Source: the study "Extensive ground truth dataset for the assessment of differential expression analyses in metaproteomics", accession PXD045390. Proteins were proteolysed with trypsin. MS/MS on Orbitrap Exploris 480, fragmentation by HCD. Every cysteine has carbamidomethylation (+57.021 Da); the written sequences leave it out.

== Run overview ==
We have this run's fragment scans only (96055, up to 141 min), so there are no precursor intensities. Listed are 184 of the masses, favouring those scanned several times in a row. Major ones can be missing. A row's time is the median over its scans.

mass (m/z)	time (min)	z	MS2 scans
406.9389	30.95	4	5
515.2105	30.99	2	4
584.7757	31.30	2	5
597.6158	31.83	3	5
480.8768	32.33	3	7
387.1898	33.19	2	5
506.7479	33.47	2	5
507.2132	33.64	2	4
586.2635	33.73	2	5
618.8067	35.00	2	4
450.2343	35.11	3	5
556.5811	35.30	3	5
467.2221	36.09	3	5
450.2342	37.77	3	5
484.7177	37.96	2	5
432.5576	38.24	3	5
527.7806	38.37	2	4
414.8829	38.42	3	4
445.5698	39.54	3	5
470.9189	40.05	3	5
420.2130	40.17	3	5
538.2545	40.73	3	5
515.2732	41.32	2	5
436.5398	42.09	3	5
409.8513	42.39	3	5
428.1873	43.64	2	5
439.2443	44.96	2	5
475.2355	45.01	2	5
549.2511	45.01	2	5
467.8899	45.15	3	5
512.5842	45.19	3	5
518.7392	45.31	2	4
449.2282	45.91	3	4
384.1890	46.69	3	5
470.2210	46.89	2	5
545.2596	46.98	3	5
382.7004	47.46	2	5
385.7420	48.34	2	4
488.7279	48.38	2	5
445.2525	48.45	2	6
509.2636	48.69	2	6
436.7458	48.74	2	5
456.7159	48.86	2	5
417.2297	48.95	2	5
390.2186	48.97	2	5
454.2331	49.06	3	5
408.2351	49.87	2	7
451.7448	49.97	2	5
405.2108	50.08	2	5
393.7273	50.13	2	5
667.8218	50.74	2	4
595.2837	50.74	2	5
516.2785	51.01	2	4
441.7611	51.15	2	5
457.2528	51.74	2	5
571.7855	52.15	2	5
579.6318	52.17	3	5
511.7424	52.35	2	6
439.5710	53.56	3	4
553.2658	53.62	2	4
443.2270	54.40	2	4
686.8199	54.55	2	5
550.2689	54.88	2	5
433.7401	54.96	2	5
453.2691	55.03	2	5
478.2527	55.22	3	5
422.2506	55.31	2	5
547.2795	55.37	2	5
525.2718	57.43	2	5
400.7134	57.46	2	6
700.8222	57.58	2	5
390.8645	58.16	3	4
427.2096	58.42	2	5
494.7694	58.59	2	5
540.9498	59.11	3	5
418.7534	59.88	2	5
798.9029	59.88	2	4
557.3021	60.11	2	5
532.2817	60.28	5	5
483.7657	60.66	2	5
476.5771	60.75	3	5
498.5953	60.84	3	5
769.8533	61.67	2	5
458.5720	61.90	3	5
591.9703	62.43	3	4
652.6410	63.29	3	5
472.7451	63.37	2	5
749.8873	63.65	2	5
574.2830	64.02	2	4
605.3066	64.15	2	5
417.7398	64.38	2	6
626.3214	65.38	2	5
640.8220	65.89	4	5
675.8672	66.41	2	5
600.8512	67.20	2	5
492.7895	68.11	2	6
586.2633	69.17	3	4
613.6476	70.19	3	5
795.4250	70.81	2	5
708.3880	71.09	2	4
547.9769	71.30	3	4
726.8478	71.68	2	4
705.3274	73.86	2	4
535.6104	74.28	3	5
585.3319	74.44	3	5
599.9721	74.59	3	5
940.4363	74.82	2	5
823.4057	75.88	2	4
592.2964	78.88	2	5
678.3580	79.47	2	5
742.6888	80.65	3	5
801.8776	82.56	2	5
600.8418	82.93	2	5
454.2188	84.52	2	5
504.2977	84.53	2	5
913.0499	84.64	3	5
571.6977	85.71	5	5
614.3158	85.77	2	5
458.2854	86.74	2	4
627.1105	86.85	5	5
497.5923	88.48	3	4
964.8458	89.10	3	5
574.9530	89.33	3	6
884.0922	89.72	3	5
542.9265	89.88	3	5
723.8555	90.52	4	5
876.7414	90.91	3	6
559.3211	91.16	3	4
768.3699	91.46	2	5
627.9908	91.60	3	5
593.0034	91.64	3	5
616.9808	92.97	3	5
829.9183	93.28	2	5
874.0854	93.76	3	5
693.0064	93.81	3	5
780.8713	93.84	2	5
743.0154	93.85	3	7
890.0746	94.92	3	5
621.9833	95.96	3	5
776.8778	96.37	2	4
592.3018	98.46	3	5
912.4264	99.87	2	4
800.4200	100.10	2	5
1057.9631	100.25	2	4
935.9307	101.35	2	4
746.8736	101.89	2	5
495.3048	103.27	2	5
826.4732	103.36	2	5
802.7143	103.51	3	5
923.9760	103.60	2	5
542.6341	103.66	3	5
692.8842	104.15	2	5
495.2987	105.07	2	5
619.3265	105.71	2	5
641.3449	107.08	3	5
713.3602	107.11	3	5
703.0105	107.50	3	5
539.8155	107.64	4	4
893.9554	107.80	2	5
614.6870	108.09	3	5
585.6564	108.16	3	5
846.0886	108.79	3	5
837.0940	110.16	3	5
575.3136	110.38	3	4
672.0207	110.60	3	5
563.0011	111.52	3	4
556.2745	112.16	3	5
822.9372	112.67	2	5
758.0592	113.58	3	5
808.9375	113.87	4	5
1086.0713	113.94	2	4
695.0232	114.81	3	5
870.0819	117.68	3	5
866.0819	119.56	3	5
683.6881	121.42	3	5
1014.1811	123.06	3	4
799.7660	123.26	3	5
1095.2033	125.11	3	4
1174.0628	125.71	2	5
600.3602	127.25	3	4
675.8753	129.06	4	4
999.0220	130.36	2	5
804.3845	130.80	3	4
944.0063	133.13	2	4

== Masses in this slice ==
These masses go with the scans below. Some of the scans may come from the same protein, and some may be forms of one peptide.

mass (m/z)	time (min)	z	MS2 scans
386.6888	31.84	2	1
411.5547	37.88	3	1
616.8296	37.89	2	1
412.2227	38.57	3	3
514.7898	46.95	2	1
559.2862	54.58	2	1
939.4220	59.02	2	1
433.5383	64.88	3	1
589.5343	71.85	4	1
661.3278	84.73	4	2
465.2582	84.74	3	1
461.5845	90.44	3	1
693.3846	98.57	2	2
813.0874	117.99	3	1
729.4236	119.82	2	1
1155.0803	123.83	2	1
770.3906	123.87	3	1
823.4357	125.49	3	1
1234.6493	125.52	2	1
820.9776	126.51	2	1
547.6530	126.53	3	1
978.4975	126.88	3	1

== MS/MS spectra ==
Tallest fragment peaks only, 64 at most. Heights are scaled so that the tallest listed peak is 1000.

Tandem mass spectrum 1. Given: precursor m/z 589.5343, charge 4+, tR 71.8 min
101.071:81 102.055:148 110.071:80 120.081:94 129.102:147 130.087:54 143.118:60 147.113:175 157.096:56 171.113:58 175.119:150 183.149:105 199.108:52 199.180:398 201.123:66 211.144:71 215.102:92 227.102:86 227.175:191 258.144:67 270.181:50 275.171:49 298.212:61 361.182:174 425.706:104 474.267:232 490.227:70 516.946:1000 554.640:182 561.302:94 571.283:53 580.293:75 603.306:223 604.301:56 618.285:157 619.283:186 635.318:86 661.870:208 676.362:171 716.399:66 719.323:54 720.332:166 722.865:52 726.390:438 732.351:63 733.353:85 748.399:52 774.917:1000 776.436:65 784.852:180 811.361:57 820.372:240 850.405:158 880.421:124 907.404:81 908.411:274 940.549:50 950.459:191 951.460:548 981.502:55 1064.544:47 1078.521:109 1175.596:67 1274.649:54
Fragment assignments:
* 175.119 = y1
* 361.182 = y3
* 474.267 = y4
* 603.306 = y5
* 716.399 = y6
* 720.332 = b13^2
* 784.852 = b14^2
* 820.372 = b15^2
* 571.283 = y10-H2O^2
* 811.361 = b15-H2O^2
* 101.071 = immonium Q
* 102.055 = immonium E
* 110.071 = immonium H
* 120.081 = immonium F
Best match: TGHTTVFVTHDQDEALELADR 90%
Protein: ATP-binding component of ABC transporter (pRL110371, Q1M615, Rhizobium johnstonii)

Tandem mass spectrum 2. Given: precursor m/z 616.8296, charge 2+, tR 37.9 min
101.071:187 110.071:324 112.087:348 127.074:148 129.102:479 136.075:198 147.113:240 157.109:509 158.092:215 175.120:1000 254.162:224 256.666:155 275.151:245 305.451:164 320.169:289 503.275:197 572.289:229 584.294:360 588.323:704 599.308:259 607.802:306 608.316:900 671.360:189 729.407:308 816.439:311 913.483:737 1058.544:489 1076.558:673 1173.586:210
Fragment assignments:
* 175.120 = y1
* 913.483 = y9
* 1076.558 = y10
* 320.169 = b2
* 729.407 = b6
* 816.439 = b7
* 1058.544 = b10
* 157.109 = y1-H2O
* 158.092 = y1-NH3
* 608.316 = precursor-NH3^2
* 101.071 = immonium Q
* 112.087 = immonium R-NH3
* 136.075 = immonium Y
Best match: RYPAQLSGGQR 99%
Protein: ATP-binding component of ABC transporter (pRL110371, Q1M615, Rhizobium johnstonii)

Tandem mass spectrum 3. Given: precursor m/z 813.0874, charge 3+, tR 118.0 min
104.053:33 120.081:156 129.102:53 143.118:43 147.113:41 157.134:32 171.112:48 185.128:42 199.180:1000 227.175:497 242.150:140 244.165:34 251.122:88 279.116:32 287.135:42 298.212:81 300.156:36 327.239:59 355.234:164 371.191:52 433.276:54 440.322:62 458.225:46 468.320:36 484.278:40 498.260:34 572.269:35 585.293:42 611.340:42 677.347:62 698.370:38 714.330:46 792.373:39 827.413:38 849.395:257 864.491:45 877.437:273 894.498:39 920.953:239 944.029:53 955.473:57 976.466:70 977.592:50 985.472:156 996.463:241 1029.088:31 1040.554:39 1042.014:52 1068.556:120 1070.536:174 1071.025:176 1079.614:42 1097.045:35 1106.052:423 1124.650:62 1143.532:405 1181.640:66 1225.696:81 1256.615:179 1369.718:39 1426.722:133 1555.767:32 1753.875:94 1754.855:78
Fragment assignments:
* 147.113 = y1
* 433.276 = y4
* 677.347 = y6
* 792.373 = y7
* 849.395 = y8
* 996.463 = y9
* 1143.532 = y10
* 572.269 = y10^2
* 1256.615 = y11
* 1426.722 = y13
* 1555.767 = y14
* 1753.875 = y16
* 877.437 = y16^2
* 920.953 = y17^2
* 985.472 = y18^2
* 1042.014 = y19^2
* 1070.536 = y20^2
* 1106.052 = y21^2
* 227.175 = b2
* 298.212 = b3
* 355.234 = b4
* 468.320 = b5
* 1068.556 = b11
* 1181.640 = b12
* 129.102 = y1-H2O
* 976.466 = y18-H2O^2
* 1097.045 = y21-H2O^2
* 864.491 = b9-H2O
* 199.180 = a2
* 327.239 = a4
* 440.322 = a5
* 143.118 = int. GL-CO
* 157.134 = int. IA-CO
* 171.112 = int. GL
* 185.128 = int. IA
* 242.150 = int. IAG
* 300.156 = int. GLE
* 371.191 = int. AGLE
* 498.260 = int. PTEGL
* 611.340 = int. PTEGLI
* 120.081 = immonium F
Best match: LIAGLESPTEGLIFFGDEDASKK 99%
Protein: ATP-binding component of ABC transporter (pRL110371, Q1M615, Rhizobium johnstonii)

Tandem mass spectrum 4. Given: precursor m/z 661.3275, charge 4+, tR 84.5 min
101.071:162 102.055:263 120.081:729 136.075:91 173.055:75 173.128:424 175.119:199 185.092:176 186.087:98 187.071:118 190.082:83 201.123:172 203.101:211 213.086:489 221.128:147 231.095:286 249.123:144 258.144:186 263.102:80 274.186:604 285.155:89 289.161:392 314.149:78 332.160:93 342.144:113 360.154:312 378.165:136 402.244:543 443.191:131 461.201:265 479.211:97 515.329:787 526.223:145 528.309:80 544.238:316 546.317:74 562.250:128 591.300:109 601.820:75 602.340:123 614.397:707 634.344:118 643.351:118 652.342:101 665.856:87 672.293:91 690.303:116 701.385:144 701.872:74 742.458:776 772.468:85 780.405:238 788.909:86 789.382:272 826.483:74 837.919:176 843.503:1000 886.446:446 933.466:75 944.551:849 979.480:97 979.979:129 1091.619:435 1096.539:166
Fragment assignments:
* 175.119 = y1
* 274.186 = y2
* 601.820 = y9^2
* 665.856 = y10^2
* 780.405 = y13^2
* 837.919 = y14^2
* 886.446 = y15^2
* 591.300 = y15^3
* 979.480 = y17^2
* 201.123 = b2
* 258.144 = b3
* 173.128 = a2
* 285.155 = int. GLN
* 101.071 = immonium Q
* 102.055 = immonium E
* 120.081 = immonium F
* 136.075 = immonium Y
* 979.979 = y17^2 M+1
Best match: SLGLNAEGEPDGTAQLYFRPHDVR 90%
Protein: ATP-binding component of ABC transporter (pRL110371, Q1M615, Rhizobium johnstonii)
Probable co-eluting peptide: ETFTTQVLLNR [z=2] - b2 231.095, y2 289.161, b3 378.165, y3 402.244, b4 479.211, y4 515.329, y5 614.397, y6 742.458, y7 843.503, y8 944.551, y9 1091.619

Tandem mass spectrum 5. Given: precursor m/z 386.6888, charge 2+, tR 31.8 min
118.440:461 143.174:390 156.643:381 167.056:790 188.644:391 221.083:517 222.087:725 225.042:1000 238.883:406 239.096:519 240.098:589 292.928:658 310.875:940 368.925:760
Fragment assignments: no assignments
Best match: no reliable match

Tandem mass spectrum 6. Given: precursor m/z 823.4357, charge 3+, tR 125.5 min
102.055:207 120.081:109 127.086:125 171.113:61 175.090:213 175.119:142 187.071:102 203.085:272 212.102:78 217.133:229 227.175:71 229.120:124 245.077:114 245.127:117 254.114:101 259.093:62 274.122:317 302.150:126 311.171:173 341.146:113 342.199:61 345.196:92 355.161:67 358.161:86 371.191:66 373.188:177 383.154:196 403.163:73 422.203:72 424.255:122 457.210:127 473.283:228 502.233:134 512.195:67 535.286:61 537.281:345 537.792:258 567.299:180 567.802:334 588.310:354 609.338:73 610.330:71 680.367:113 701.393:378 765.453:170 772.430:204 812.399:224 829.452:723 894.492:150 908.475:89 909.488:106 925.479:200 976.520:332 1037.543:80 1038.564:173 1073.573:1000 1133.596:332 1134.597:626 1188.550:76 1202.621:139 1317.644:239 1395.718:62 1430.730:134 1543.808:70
Fragment assignments:
* 175.119 = y1
* 473.283 = y4
* 588.310 = y5
* 701.393 = y6
* 772.430 = y7
* 829.452 = y8
* 976.520 = y9
* 1073.573 = y10
* 1202.621 = y11
* 1317.644 = y12
* 1430.730 = y13
* 1543.808 = y14
* 1133.596 = y21^2
* 203.085 = b2
* 274.122 = b3
* 373.188 = b4
* 502.233 = b5
* 812.399 = b8
* 925.479 = b9
* 1038.564 = b10
* 1395.718 = b13
* 342.199 = y6-H2O^2
* 175.090 = a2
* 345.196 = a4
* 171.113 = int. AV
* 187.071 = int. DA
* 212.102 = int. PN
* 217.133 = int. PF-CO
* 227.175 = int. LL
* 229.120 = int. VE
* 245.077 = int. DE
* 245.127 = int. PF
* 302.150 = int. PFG
* 311.171 = int. PNV
* 341.146 = int. EPN
* 358.161 = int. LDE
* 371.191 = int. ALDA
* 424.255 = int. PNVL
* 102.055 = immonium E
* 120.081 = immonium F
Best match: AMAVEPNVLLLDEPFGALDAQVR 99%
Protein: ATP-binding component of ABC transporter (pRL110371, Q1M615, Rhizobium johnstonii)

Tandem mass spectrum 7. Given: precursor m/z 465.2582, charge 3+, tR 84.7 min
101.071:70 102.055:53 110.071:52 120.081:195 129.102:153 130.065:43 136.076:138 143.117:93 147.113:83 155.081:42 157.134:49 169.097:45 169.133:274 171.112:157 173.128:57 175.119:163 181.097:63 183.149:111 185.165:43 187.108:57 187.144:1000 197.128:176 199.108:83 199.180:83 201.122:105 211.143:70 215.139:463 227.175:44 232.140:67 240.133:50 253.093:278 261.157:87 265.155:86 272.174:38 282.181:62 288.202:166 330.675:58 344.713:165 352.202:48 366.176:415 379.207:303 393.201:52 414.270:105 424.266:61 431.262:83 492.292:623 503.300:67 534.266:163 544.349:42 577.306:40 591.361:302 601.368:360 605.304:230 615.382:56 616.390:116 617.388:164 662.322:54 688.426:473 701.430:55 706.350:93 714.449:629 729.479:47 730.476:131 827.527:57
Fragment assignments:
* 175.119 = y1
* 232.140 = y2
* 379.207 = y3
* 492.292 = y4
* 591.361 = y5
* 344.713 = y6^2
* 253.093 = b2
* 366.176 = b3
* 534.266 = b5
* 605.304 = b6
* 706.350 = b7
* 393.201 = b8-H2O^2
* 577.306 = a6
* 240.133 = int. PAA
* 282.181 = int. LPA
* 110.071 = immonium H
* 120.081 = immonium F
Best match: DHLPAATPVIFGR 99%
Protein: Precorrin-3b c(17)-methyltransferase (Precorrin-3 methyltransferase) (Precorrin-3 methylase) (cobJ, Q1M5A7, Rhizobium johnstonii)

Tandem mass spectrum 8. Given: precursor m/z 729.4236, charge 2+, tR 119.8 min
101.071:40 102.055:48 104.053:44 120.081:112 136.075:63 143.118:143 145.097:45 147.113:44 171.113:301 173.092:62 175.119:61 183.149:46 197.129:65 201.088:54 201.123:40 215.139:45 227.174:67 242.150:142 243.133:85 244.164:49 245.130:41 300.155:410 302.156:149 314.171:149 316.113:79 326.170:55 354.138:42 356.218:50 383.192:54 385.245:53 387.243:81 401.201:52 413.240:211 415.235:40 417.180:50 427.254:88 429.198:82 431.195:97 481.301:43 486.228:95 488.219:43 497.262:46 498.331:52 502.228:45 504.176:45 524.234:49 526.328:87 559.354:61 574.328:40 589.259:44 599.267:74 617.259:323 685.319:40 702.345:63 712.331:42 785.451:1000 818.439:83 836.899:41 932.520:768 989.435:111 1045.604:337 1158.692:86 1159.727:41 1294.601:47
Fragment assignments:
* 175.119 = y1
* 559.354 = y5
* 785.451 = y7
* 932.520 = y8
* 1045.604 = y9
* 1158.692 = y10
* 171.113 = b2
* 300.155 = b3
* 413.240 = b4
* 526.328 = b5
* 143.118 = a2
* 385.245 = a4
* 498.331 = a5
* 173.092 = int. AE-CO
* 197.129 = int. IT-H2O
* 201.088 = int. AE
* 215.139 = int. IT
* 227.174 = int. LL
* 243.133 = int. EL
* 245.130 = int. FP
* 314.171 = int. AEL
* 356.218 = int. ELL
* 427.254 = int. AELL
* 102.055 = immonium E
* 120.081 = immonium F
Best match: VAELLFPELGITR 99%
Protein: Alkanesulfonate monooxygenase (ssuD, Q1MFL6, Rhizobium johnstonii)

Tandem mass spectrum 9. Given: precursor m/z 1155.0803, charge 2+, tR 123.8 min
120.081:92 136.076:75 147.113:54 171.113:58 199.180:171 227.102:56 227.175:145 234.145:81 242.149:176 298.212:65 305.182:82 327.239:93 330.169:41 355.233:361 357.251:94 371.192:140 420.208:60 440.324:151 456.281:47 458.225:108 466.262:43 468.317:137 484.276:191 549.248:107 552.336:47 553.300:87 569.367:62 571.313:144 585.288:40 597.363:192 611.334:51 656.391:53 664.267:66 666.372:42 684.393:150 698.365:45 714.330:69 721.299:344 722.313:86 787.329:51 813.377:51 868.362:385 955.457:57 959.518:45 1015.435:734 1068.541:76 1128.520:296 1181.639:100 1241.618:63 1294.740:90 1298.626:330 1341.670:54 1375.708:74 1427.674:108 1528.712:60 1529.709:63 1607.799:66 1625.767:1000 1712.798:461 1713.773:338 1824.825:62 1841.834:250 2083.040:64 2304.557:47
Relative to scan 3, this peptide measures about 128.09 Da lighter. The peaks in common include scan 3's b2, b3, b4, b5, b12 and y1. Shifted by that mass: that scan's y4 to 305.182 (y3 here), y6 to 549.248 (y5 here), y8 to 721.299 (y7 here), y9 to 868.362 (y8 here), y10 to 1015.435 (y9 here).
Fragment assignments:
* 147.113 = y1
* 234.145 = y2
* 305.182 = y3
* 420.208 = y4
* 549.248 = y5
* 721.299 = y7
* 868.362 = y8
* 1015.435 = y9
* 1128.520 = y10
* 1298.626 = y12
* 1427.674 = y13
* 714.330 = y13^2
* 1528.712 = y14
* 1625.767 = y15
* 1712.798 = y16
* 1841.834 = y17
* 227.175 = b2
* 298.212 = b3
* 355.233 = b4
* 468.317 = b5
* 597.363 = b6
* 684.393 = b7
* 1181.639 = b12
* 1824.825 = y17-NH3
* 199.180 = a2
* 327.239 = a4
* 440.324 = a5
* 569.367 = a6
* 171.113 = int. GL
* 242.149 = int. IAG
* 371.192 = int. AGLE
* 120.081 = immonium F
* 1529.709 = y14 M+1
Best match: LIAGLESPTEGLIFFGDEDASK 99%
Protein: ATP-binding component of ABC transporter (pRL110371, Q1M615, Rhizobium johnstonii)

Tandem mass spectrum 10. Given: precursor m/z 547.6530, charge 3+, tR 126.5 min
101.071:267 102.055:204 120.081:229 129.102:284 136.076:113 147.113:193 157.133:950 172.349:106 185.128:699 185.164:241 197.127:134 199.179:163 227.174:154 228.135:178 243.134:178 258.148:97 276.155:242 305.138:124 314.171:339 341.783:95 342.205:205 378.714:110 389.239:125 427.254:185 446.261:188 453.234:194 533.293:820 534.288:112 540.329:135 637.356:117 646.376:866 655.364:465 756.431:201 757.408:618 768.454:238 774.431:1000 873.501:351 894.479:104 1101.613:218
Fragment assignments:
* 147.113 = y1
* 276.155 = y2
* 389.239 = y3
* 446.261 = y4
* 533.293 = y5
* 646.376 = y6
* 774.431 = y7
* 873.501 = y8
* 1101.613 = y10
* 185.128 = b2
* 314.171 = b3
* 427.254 = b4
* 655.364 = b6
* 768.454 = b7
* 129.102 = y1-H2O
* 258.148 = y2-H2O
* 756.431 = y7-H2O
* 757.408 = y7-NH3
* 378.714 = y7-H2O^2
* 637.356 = b6-H2O
* 157.133 = a2
* 199.179 = int. LL-CO
* 227.174 = int. LL
* 228.135 = int. VQ
* 243.134 = int. LE
* 101.071 = immonium Q
* 102.055 = immonium E
Best match: ALELLDLVQLSGLEK 99%
Protein: ATP-binding component of ABC transporter (pRL110371, Q1M615, Rhizobium johnstonii)

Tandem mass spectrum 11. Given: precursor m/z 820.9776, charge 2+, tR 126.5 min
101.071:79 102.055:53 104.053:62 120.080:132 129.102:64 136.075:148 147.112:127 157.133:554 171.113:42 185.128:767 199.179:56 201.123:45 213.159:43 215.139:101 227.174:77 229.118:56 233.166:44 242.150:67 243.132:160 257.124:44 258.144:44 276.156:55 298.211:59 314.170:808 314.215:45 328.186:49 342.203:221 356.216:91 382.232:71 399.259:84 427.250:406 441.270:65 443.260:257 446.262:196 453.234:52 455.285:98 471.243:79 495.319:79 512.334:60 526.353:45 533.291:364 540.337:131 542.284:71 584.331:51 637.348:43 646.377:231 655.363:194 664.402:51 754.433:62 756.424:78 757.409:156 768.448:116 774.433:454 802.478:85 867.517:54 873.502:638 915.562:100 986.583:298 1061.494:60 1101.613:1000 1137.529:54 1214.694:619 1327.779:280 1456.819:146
Same neutral mass as scan 10, in a different charge state and at about the same time. Recurring here: that scan's y1, y2, y4, y5, y6, y7, y8 and y10.
Fragment assignments:
* 147.112 = y1
* 276.156 = y2
* 446.262 = y4
* 533.291 = y5
* 646.377 = y6
* 774.433 = y7
* 873.502 = y8
* 986.583 = y9
* 1101.613 = y10
* 1214.694 = y11
* 1327.779 = y12
* 1456.819 = y13
* 185.128 = b2
* 314.170 = b3
* 427.250 = b4
* 540.337 = b5
* 655.363 = b6
* 768.448 = b7
* 867.517 = b8
* 129.102 = y1-H2O
* 258.144 = y2-H2O
* 756.424 = y7-H2O
* 757.409 = y7-NH3
* 637.348 = b6-H2O
* 157.133 = a2
* 399.259 = a4
* 171.113 = int. GL
* 199.179 = int. LL-CO
* 201.123 = int. LS
* 213.159 = int. LV
* 215.139 = int. LE-CO
* 227.174 = int. LL
* 229.118 = int. LD
* 242.150 = int. QL
* 243.132 = int. LE
* 328.186 = int. DLV
* 342.203 = int. LLD
* 356.216 = int. LEL
* 441.270 = int. LDLV
* 455.285 = int. LLDL
* 471.243 = int. ELLD
* 101.071 = immonium Q
* 102.055 = immonium E
Best match: ALELLDLVQLSGLEK 99%
Protein: ATP-binding component of ABC transporter (pRL110371, Q1M615, Rhizobium johnstonii)

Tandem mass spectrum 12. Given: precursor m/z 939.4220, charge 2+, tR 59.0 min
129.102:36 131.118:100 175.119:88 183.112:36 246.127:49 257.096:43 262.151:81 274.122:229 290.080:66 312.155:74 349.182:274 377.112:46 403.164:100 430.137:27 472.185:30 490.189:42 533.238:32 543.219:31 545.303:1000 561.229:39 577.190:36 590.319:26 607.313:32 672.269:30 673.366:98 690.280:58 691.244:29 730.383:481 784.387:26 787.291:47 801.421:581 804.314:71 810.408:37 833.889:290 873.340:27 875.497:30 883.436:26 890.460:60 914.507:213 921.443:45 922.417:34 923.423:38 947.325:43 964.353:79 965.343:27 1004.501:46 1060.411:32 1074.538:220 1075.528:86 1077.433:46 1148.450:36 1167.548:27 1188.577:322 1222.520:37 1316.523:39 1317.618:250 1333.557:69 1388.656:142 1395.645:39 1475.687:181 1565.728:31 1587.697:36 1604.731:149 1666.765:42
Fragment assignments:
* 175.119 = y1
* 262.151 = y2
* 349.182 = y3
* 545.303 = y5
* 673.366 = y6
* 730.383 = y7
* 801.421 = y8
* 914.507 = y9
* 1074.538 = y10
* 1188.577 = y11
* 1317.618 = y12
* 1388.656 = y13
* 1475.687 = y14
* 1604.731 = y15
* 274.122 = b2
* 403.164 = b3
* 561.229 = b5
* 690.280 = b6
* 804.314 = b7
* 964.353 = b8
* 1077.433 = b9
* 1333.557 = b12
* 784.387 = y8-NH3
* 1587.697 = y15-NH3
* 472.185 = b4-H2O
* 543.219 = b5-H2O
* 672.269 = b6-H2O
* 787.291 = b7-NH3
* 947.325 = b8-NH3
* 1060.411 = b9-NH3
* 1316.523 = b12-NH3
* 246.127 = a2
* 533.238 = a5
* 290.080 = int. CE
* 377.112 = int. CES
Best match: LCESAENCIAGQPVSSR 90%
Protein: ATP-binding component of ABC transporter (pRL110371, Q1M615, Rhizobium johnstonii)

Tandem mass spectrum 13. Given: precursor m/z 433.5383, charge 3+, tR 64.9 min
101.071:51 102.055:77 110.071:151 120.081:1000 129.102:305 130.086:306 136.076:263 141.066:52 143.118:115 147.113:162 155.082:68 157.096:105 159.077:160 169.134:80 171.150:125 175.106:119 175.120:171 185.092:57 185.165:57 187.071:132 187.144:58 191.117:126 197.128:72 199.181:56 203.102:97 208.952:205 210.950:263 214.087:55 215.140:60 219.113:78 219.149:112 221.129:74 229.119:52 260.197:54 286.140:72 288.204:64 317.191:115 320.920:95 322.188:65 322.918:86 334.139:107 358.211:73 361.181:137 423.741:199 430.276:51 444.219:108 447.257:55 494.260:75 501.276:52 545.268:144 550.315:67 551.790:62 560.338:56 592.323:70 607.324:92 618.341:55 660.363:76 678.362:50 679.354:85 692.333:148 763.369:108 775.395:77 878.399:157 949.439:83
Fragment assignments:
* 175.120 = y1
* 361.181 = y3
* 692.333 = y6
* 763.369 = y7
* 878.399 = y8
* 949.439 = y9
* 203.102 = b2
* 444.219 = y4-H2O
* 185.092 = b2-H2O
* 175.106 = a2
* 286.140 = int. DAV
* 334.139 = int. FAD
* 120.081 = immonium F
Best match: TTFADAVMTADR 75%; else anything else 25%

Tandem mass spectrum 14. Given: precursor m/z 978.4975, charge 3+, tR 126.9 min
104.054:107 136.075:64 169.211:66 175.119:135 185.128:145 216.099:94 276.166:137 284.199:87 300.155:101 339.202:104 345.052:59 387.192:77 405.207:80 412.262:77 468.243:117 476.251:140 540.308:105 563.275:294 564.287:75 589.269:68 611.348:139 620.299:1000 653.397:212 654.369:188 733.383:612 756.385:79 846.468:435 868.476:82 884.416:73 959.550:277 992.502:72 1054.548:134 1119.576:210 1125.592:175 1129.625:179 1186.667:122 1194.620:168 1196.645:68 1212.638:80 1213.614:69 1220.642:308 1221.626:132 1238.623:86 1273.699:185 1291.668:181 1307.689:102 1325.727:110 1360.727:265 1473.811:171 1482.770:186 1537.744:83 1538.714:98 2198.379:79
Fragment assignments:
* 175.119 = y1
* 276.166 = y2
* 405.207 = y3
* 476.251 = y4
* 563.275 = y5
* 620.299 = y6
* 733.383 = y7
* 846.468 = y8
* 959.550 = y9
* 1119.576 = y10
* 1220.642 = y11
* 1291.668 = y12
* 1537.744 = y14
* 185.128 = b2
* 284.199 = b3
* 412.262 = b4
* 540.308 = b5
* 653.397 = b6
* 868.476 = b8
* 1054.548 = b10
* 1125.592 = b11
* 1212.638 = b12
* 1325.727 = b13
* 387.192 = y3-H2O
* 1194.620 = b12-H2O
* 1307.689 = b13-H2O
* 216.099 = int. SQ
* 300.155 = int. IAD
* 104.054 = immonium M
Best match: IAVQQLSQADASIADMATCIIIGSAETR 99%
Protein: Precorrin-3b c(17)-methyltransferase (Precorrin-3 methyltransferase) (Precorrin-3 methylase) (cobJ, Q1M5A7, Rhizobium johnstonii)

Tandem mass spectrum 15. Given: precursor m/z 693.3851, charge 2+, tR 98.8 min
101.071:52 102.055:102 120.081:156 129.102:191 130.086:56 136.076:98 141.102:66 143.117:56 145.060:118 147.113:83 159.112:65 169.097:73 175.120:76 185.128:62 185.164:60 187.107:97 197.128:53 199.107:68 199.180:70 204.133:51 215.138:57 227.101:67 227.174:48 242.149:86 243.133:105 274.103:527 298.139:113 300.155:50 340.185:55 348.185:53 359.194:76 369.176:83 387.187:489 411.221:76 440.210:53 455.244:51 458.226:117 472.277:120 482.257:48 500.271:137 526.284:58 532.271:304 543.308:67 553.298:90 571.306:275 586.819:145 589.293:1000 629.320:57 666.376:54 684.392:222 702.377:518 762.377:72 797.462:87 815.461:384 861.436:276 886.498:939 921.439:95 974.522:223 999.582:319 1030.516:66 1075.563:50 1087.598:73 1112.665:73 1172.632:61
Fragment assignments:
* 147.113 = y1
* 204.133 = y2
* 348.185 = y4
* 532.271 = y6
* 589.293 = y7
* 702.377 = y8
* 815.461 = y9
* 886.498 = y10
* 999.582 = y11
* 1112.665 = y12
* 145.060 = b2
* 274.103 = b3
* 387.187 = b4
* 500.271 = b5
* 571.306 = b6
* 684.392 = b7
* 129.102 = y1-H2O
* 130.086 = y1-NH3
* 187.107 = y2-NH3
* 369.176 = b4-H2O
* 482.257 = b5-H2O
* 553.298 = b6-H2O
* 666.376 = b7-H2O
* 359.194 = a4
* 472.277 = a5
* 185.128 = int. IA
* 199.180 = int. LI-CO
* 215.138 = int. EL-CO
* 227.174 = int. LI
* 243.133 = int. EL
* 300.155 = int. GEL
* 102.055 = immonium E
Best match: SGELIALLGPSGSGK 99%
Protein: ATP-binding component of ABC transporter (pRL110371, Q1M615, Rhizobium johnstonii)

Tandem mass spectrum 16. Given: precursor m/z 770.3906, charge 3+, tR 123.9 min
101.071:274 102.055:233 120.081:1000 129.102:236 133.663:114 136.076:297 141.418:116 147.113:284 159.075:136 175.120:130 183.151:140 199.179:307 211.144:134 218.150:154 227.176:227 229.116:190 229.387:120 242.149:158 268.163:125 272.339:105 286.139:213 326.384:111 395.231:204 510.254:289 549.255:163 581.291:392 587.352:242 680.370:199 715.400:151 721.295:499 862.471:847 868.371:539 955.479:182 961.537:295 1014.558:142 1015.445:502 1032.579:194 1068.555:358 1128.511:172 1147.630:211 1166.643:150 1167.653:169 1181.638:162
Same neutral mass as scan 9, in a different charge state and at about the same time. Shared peaks include scan 9's b2, b12, y1, y5, y7, y8, y9 and y10.
Fragment assignments:
* 147.113 = y1
* 549.255 = y5
* 721.295 = y7
* 868.371 = y8
* 1015.445 = y9
* 1128.511 = y10
* 227.176 = b2
* 1068.555 = b11
* 1181.638 = b12
* 129.102 = y1-H2O
* 199.179 = a2
* 242.149 = int. IAG
* 286.139 = int. SPT
* 102.055 = immonium E
* 120.081 = immonium F
Best match: LIAGLESPTEGLIFFGDEDASK 90%
Protein: ATP-binding component of ABC transporter (pRL110371, Q1M615, Rhizobium johnstonii)

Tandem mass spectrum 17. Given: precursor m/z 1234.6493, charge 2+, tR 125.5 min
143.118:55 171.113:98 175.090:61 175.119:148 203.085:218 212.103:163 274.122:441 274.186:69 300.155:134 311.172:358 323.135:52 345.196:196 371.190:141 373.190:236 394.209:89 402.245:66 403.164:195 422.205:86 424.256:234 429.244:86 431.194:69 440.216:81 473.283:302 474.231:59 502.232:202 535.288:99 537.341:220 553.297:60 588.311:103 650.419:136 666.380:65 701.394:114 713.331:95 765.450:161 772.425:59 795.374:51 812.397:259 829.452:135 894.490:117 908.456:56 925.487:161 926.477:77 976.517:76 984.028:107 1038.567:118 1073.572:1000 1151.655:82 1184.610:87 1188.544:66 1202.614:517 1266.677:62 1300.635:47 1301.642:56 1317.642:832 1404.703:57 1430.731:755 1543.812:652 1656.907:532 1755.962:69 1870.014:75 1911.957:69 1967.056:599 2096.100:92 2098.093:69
Same neutral mass as scan 6, in a different charge state and at about the same time. The peaks in common include scan 6's y7, y8, y9, y10, y11, y12, y13 and y14.
Fragment assignments:
* 175.119 = y1
* 274.186 = y2
* 402.245 = y3
* 473.283 = y4
* 588.311 = y5
* 701.394 = y6
* 772.425 = y7
* 829.452 = y8
* 976.517 = y9
* 1073.572 = y10
* 1202.614 = y11
* 1317.642 = y12
* 1430.731 = y13
* 1543.812 = y14
* 1656.907 = y15
* 1755.962 = y16
* 1870.014 = y17
* 1967.056 = y18
* 984.028 = y18^2
* 2096.100 = y19
* 203.085 = b2
* 274.122 = b3
* 373.190 = b4
* 502.232 = b5
* 713.331 = b7
* 812.397 = b8
* 925.487 = b9
* 1038.567 = b10
* 1151.655 = b11
* 1266.677 = b12
* 1184.610 = y11-H2O
* 795.374 = b8-NH3
* 908.456 = b9-NH3
* 175.090 = a2
* 345.196 = a4
* 143.118 = int. AV-CO
* 171.113 = int. AV
* 212.103 = int. PN
* 300.155 = int. AVE
* 311.172 = int. PNV
* 371.190 = int. ALDA
* 424.256 = int. PNVL
* 431.194 = int. MAVE
* 440.216 = int. VEPN
* 537.341 = int. PNVLL
* 650.419 = int. PNVLLL
Best match: AMAVEPNVLLLDEPFGALDAQVR 99%
Protein: ATP-binding component of ABC transporter (pRL110371, Q1M615, Rhizobium johnstonii)

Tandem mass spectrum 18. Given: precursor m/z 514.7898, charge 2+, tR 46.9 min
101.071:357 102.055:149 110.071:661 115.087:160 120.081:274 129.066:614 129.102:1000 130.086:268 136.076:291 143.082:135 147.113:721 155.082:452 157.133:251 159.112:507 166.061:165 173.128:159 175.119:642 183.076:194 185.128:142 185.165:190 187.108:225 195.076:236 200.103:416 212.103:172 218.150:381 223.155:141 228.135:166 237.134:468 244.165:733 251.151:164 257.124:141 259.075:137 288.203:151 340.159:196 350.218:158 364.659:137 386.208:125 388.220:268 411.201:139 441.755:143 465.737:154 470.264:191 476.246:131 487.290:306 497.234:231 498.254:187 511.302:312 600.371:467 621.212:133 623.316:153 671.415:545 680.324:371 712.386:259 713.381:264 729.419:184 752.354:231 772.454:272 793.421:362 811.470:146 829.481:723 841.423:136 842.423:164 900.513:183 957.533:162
Fragment assignments:
* 147.113 = y1
* 244.165 = y2
* 388.220 = y4
* 487.290 = y5
* 600.371 = y6
* 671.415 = y7
* 772.454 = y8
* 829.481 = y9
* 900.513 = y10
* 957.533 = y11
* 129.066 = b2
* 200.103 = b3
* 257.124 = b4
* 129.102 = y1-H2O
* 130.086 = y1-NH3
* 470.264 = y5-NH3
* 811.470 = y9-H2O
* 441.755 = y10-H2O^2
* 340.159 = b5-H2O
* 411.201 = b6-H2O
* 101.071 = a2
Best match: AGAGTALVGSPK 99%
Protein: Alkanesulfonate monooxygenase (ssuD, Q1MFL6, Rhizobium johnstonii)

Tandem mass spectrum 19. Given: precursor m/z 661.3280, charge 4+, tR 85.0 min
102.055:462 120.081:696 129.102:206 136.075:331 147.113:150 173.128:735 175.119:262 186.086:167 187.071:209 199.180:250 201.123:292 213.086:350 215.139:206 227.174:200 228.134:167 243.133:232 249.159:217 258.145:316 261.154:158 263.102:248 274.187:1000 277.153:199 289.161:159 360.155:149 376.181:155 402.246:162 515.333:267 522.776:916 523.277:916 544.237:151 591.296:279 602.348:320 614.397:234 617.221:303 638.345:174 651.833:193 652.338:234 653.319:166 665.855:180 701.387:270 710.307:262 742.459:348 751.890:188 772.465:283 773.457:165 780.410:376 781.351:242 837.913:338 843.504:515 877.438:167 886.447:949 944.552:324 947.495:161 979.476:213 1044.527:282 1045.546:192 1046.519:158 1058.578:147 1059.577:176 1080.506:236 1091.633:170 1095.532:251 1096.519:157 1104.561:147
The same precursor as scan 4 and at about the same time. The peaks in common include that scan's y1, y2, y10^2, y13^2, y14^2, y15^2, y15^3 and y17^2.
Fragment assignments:
* 175.119 = y1
* 274.187 = y2
* 665.855 = y10^2
* 751.890 = y12^2
* 780.410 = y13^2
* 837.913 = y14^2
* 886.447 = y15^2
* 591.296 = y15^3
* 979.476 = y17^2
* 653.319 = y17^3
* 201.123 = b2
* 258.145 = b3
* 877.438 = y15-H2O^2
* 173.128 = a2
* 102.055 = immonium E
* 120.081 = immonium F
* 136.075 = immonium Y
Best match: SLGLNAEGEPDGTAQLYFRPHDVR 90%
Protein: ATP-binding component of ABC transporter (pRL110371, Q1M615, Rhizobium johnstonii)
Probable co-eluting peptide: ETFTTQVLLNR [z=2] - y2 289.161, y3 402.246, y5 614.397, y6 742.459, y7 843.504, y8 944.552

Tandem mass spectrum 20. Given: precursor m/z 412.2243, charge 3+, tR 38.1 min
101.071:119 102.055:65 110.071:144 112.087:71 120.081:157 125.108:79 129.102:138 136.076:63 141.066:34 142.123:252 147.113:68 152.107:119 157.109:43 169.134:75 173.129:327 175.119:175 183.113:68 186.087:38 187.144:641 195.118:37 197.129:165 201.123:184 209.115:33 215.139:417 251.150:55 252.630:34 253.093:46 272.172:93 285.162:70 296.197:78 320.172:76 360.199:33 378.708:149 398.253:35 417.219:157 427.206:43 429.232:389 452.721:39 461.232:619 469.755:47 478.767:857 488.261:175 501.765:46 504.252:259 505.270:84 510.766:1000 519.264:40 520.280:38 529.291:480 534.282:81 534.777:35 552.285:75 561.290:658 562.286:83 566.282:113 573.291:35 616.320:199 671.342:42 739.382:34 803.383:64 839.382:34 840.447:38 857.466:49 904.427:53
Fragment assignments:
* 175.119 = y1
* 360.199 = y3
* 504.252 = y5
* 252.630 = y5^2
* 320.172 = b2
* 417.219 = b3
* 209.115 = b3^2
* 488.261 = b4
* 616.320 = b5
* 157.109 = y1-H2O
* 101.071 = immonium Q
* 112.087 = immonium R-NH3
* 136.076 = immonium Y
Best match: RYPAQLSGGQR as its M+2 isotope 85%; else anything else 15%
Protein: ATP-binding component of ABC transporter (pRL110371, Q1M615, Rhizobium johnstonii)

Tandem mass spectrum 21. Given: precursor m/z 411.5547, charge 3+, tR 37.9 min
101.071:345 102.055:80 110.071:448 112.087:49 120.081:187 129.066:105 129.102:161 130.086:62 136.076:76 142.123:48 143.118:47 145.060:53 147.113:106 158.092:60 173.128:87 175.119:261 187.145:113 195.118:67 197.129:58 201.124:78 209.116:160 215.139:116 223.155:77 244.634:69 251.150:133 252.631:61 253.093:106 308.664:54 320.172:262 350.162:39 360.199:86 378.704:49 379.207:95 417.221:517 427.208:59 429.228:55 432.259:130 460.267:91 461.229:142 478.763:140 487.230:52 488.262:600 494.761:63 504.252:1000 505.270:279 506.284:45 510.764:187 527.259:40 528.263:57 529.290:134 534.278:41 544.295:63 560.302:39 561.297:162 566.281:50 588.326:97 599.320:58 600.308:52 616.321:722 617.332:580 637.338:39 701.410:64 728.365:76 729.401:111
The same neutral mass as scan 2, in a different charge state and at about the same time. Shared peaks include scan 2's b2, b6 and y1.
Fragment assignments:
* 175.119 = y1
* 360.199 = y3
* 504.252 = y5
* 252.631 = y5^2
* 617.332 = y6
* 320.172 = b2
* 417.221 = b3
* 209.116 = b3^2
* 488.262 = b4
* 244.634 = b4^2
* 616.321 = b5
* 308.664 = b5^2
* 729.401 = b6
* 158.092 = y1-NH3
* 487.230 = y5-NH3
* 599.320 = y6-H2O
* 600.308 = y6-NH3
* 728.365 = y7-NH3
* 460.267 = a4
* 588.326 = a5
* 701.410 = a6
* 145.060 = int. SG
* 173.128 = int. LS-CO
* 201.124 = int. LS
* 101.071 = immonium Q
* 112.087 = immonium R-NH3
* 136.076 = immonium Y
Best match: RYPAQLSGGQR 99%
Protein: ATP-binding component of ABC transporter (pRL110371, Q1M615, Rhizobium johnstonii)

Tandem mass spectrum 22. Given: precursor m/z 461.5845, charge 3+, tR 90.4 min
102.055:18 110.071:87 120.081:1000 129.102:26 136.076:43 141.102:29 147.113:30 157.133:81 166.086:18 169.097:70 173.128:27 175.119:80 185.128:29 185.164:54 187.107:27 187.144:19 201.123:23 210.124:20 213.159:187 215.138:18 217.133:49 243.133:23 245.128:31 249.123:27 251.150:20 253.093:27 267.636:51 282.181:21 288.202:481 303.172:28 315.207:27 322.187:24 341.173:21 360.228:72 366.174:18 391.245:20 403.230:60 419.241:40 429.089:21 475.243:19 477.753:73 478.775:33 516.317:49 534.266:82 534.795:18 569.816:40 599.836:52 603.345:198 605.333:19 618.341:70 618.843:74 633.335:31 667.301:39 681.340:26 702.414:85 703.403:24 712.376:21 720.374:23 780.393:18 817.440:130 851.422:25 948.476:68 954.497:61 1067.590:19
Fragment assignments:
* 175.119 = y1
* 288.202 = y2
* 403.230 = y3
* 516.317 = y4
* 603.345 = y5
* 702.414 = y6
* 817.440 = y7
* 954.497 = y8
* 477.753 = y8^2
* 1067.590 = y9
* 569.816 = y10^2
* 618.341 = y11^2
* 245.128 = b2
* 681.340 = b6
* 341.173 = b6^2
* 217.133 = a2
* 141.102 = int. PA-CO
* 157.133 = int. AL-CO
* 169.097 = int. PA
* 173.128 = int. SL-CO
* 185.128 = int. AL
* 187.107 = int. VS
* 201.123 = int. SL
* 251.150 = int. LH
* 253.093 = int. HD
* 282.181 = int. PAL
* 322.187 = int. ALH
* 366.174 = int. LHD
* 419.241 = int. PALH
* 534.266 = int. PALHD
* 633.335 = int. PALHDV
* 110.071 = immonium H
* 120.081 = immonium F
* 618.843 = y11^2 M+1
Best match: FPALHDVSLDIR 99%
Protein: ATP-binding component of ABC transporter (pRL110371, Q1M615, Rhizobium johnstonii)

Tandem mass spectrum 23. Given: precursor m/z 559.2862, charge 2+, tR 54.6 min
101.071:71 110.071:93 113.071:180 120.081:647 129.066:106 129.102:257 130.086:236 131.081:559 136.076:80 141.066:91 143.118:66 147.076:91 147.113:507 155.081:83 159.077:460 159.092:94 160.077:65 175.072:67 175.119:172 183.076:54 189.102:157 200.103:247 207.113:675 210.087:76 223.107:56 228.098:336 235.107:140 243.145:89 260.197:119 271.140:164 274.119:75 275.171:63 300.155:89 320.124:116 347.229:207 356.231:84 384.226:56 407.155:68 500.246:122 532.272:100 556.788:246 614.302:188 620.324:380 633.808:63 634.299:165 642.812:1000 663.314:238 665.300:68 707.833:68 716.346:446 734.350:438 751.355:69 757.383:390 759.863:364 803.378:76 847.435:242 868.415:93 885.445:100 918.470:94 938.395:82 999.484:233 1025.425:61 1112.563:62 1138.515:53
Fragment assignments:
* 147.113 = y1
* 275.171 = y3
* 532.272 = y6
* 663.314 = y7
* 734.350 = y8
* 847.435 = y9
* 918.470 = y10
* 129.066 = b2
* 200.103 = b3
* 271.140 = b4
* 384.226 = b5
* 129.102 = y1-H2O
* 130.086 = y1-NH3
* 716.346 = y8-H2O
* 101.071 = a2
* 243.145 = a4
* 356.231 = a5
Best match: AGAALAMAADGAK 99%
Protein: Precorrin-3b c(17)-methyltransferase (Precorrin-3 methyltransferase) (Precorrin-3 methylase) (cobJ, Q1M5A7, Rhizobium johnstonii)
Probable co-eluting peptide: ASSFGDLNQHGTDSIK [z=3] - b2 159.077, y2 260.197, y3 347.229, y6 620.324, y7 757.383, y8 885.445, y9 999.484, y10 1112.563

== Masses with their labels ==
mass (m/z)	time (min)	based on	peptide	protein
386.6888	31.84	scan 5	unassigned	-
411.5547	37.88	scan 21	RYPAQLSGGQR	ATP-binding component of ABC transporter (Q1M615)
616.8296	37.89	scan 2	RYPAQLSGGQR	ATP-binding component of ABC transporter (Q1M615)
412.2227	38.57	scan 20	RYPAQLSGGQR as its M+2 isotope	ATP-binding component of ABC transporter (Q1M615)
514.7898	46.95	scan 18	AGAGTALVGSPK	ssuD
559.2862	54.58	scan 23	AGAALAMAADGAK	cobJ
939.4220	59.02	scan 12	LCESAENCIAGQPVSSR	ATP-binding component of ABC transporter (Q1M615)
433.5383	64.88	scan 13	TTFADAVMTADR (uncertain)	-
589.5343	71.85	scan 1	TGHTTVFVTHDQDEALELADR	ATP-binding component of ABC transporter (Q1M615)
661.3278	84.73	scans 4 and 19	SLGLNAEGEPDGTAQLYFRPHDVR	ATP-binding component of ABC transporter (Q1M615)
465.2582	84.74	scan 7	DHLPAATPVIFGR	cobJ
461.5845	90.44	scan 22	FPALHDVSLDIR	ATP-binding component of ABC transporter (Q1M615)
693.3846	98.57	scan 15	SGELIALLGPSGSGK	ATP-binding component of ABC transporter (Q1M615)
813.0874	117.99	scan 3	LIAGLESPTEGLIFFGDEDASKK	ATP-binding component of ABC transporter (Q1M615)
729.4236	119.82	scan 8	VAELLFPELGITR	ssuD
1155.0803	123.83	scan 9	LIAGLESPTEGLIFFGDEDASK	ATP-binding component of ABC transporter (Q1M615)
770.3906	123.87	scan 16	LIAGLESPTEGLIFFGDEDASK	ATP-binding component of ABC transporter (Q1M615)
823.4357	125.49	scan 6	AMAVEPNVLLLDEPFGALDAQVR	ATP-binding component of ABC transporter (Q1M615)
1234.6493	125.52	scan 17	AMAVEPNVLLLDEPFGALDAQVR	ATP-binding component of ABC transporter (Q1M615)
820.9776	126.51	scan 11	ALELLDLVQLSGLEK	ATP-binding component of ABC transporter (Q1M615)
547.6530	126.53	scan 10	ALELLDLVQLSGLEK	ATP-binding component of ABC transporter (Q1M615)
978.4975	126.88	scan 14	IAVQQLSQADASIADMATCIIIGSAETR	cobJ

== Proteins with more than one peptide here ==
- Scans 1, 2, 3, 4, 6, 9, 10, 11, 12, 15, 16, 17, 19, 20, 21 and 22: 10 peptides of ATP-binding component of ABC transporter (pRL110371, Q1M615, Rhizobium johnstonii). These scans cover residues 15-41, 47-69, 117-142, 150-172, 186-206 and 258-298 of its 346 residues.
- Scans 7, 14 and 23: 3 peptides of Precorrin-3b c(17)-methyltransferase (Precorrin-3 methyltransferase) (Precorrin-3 methylase) (cobJ, Q1M5A7, Rhizobium johnstonii). These scans cover residues 62-74, 184-196 and 205-232 of its 254 residues.
- Scans 8 and 18: 2 peptides of Alkanesulfonate monooxygenase (ssuD, Q1MFL6, Rhizobium johnstonii). These scans cover residues 310-321 and 352-364 of its 396 residues.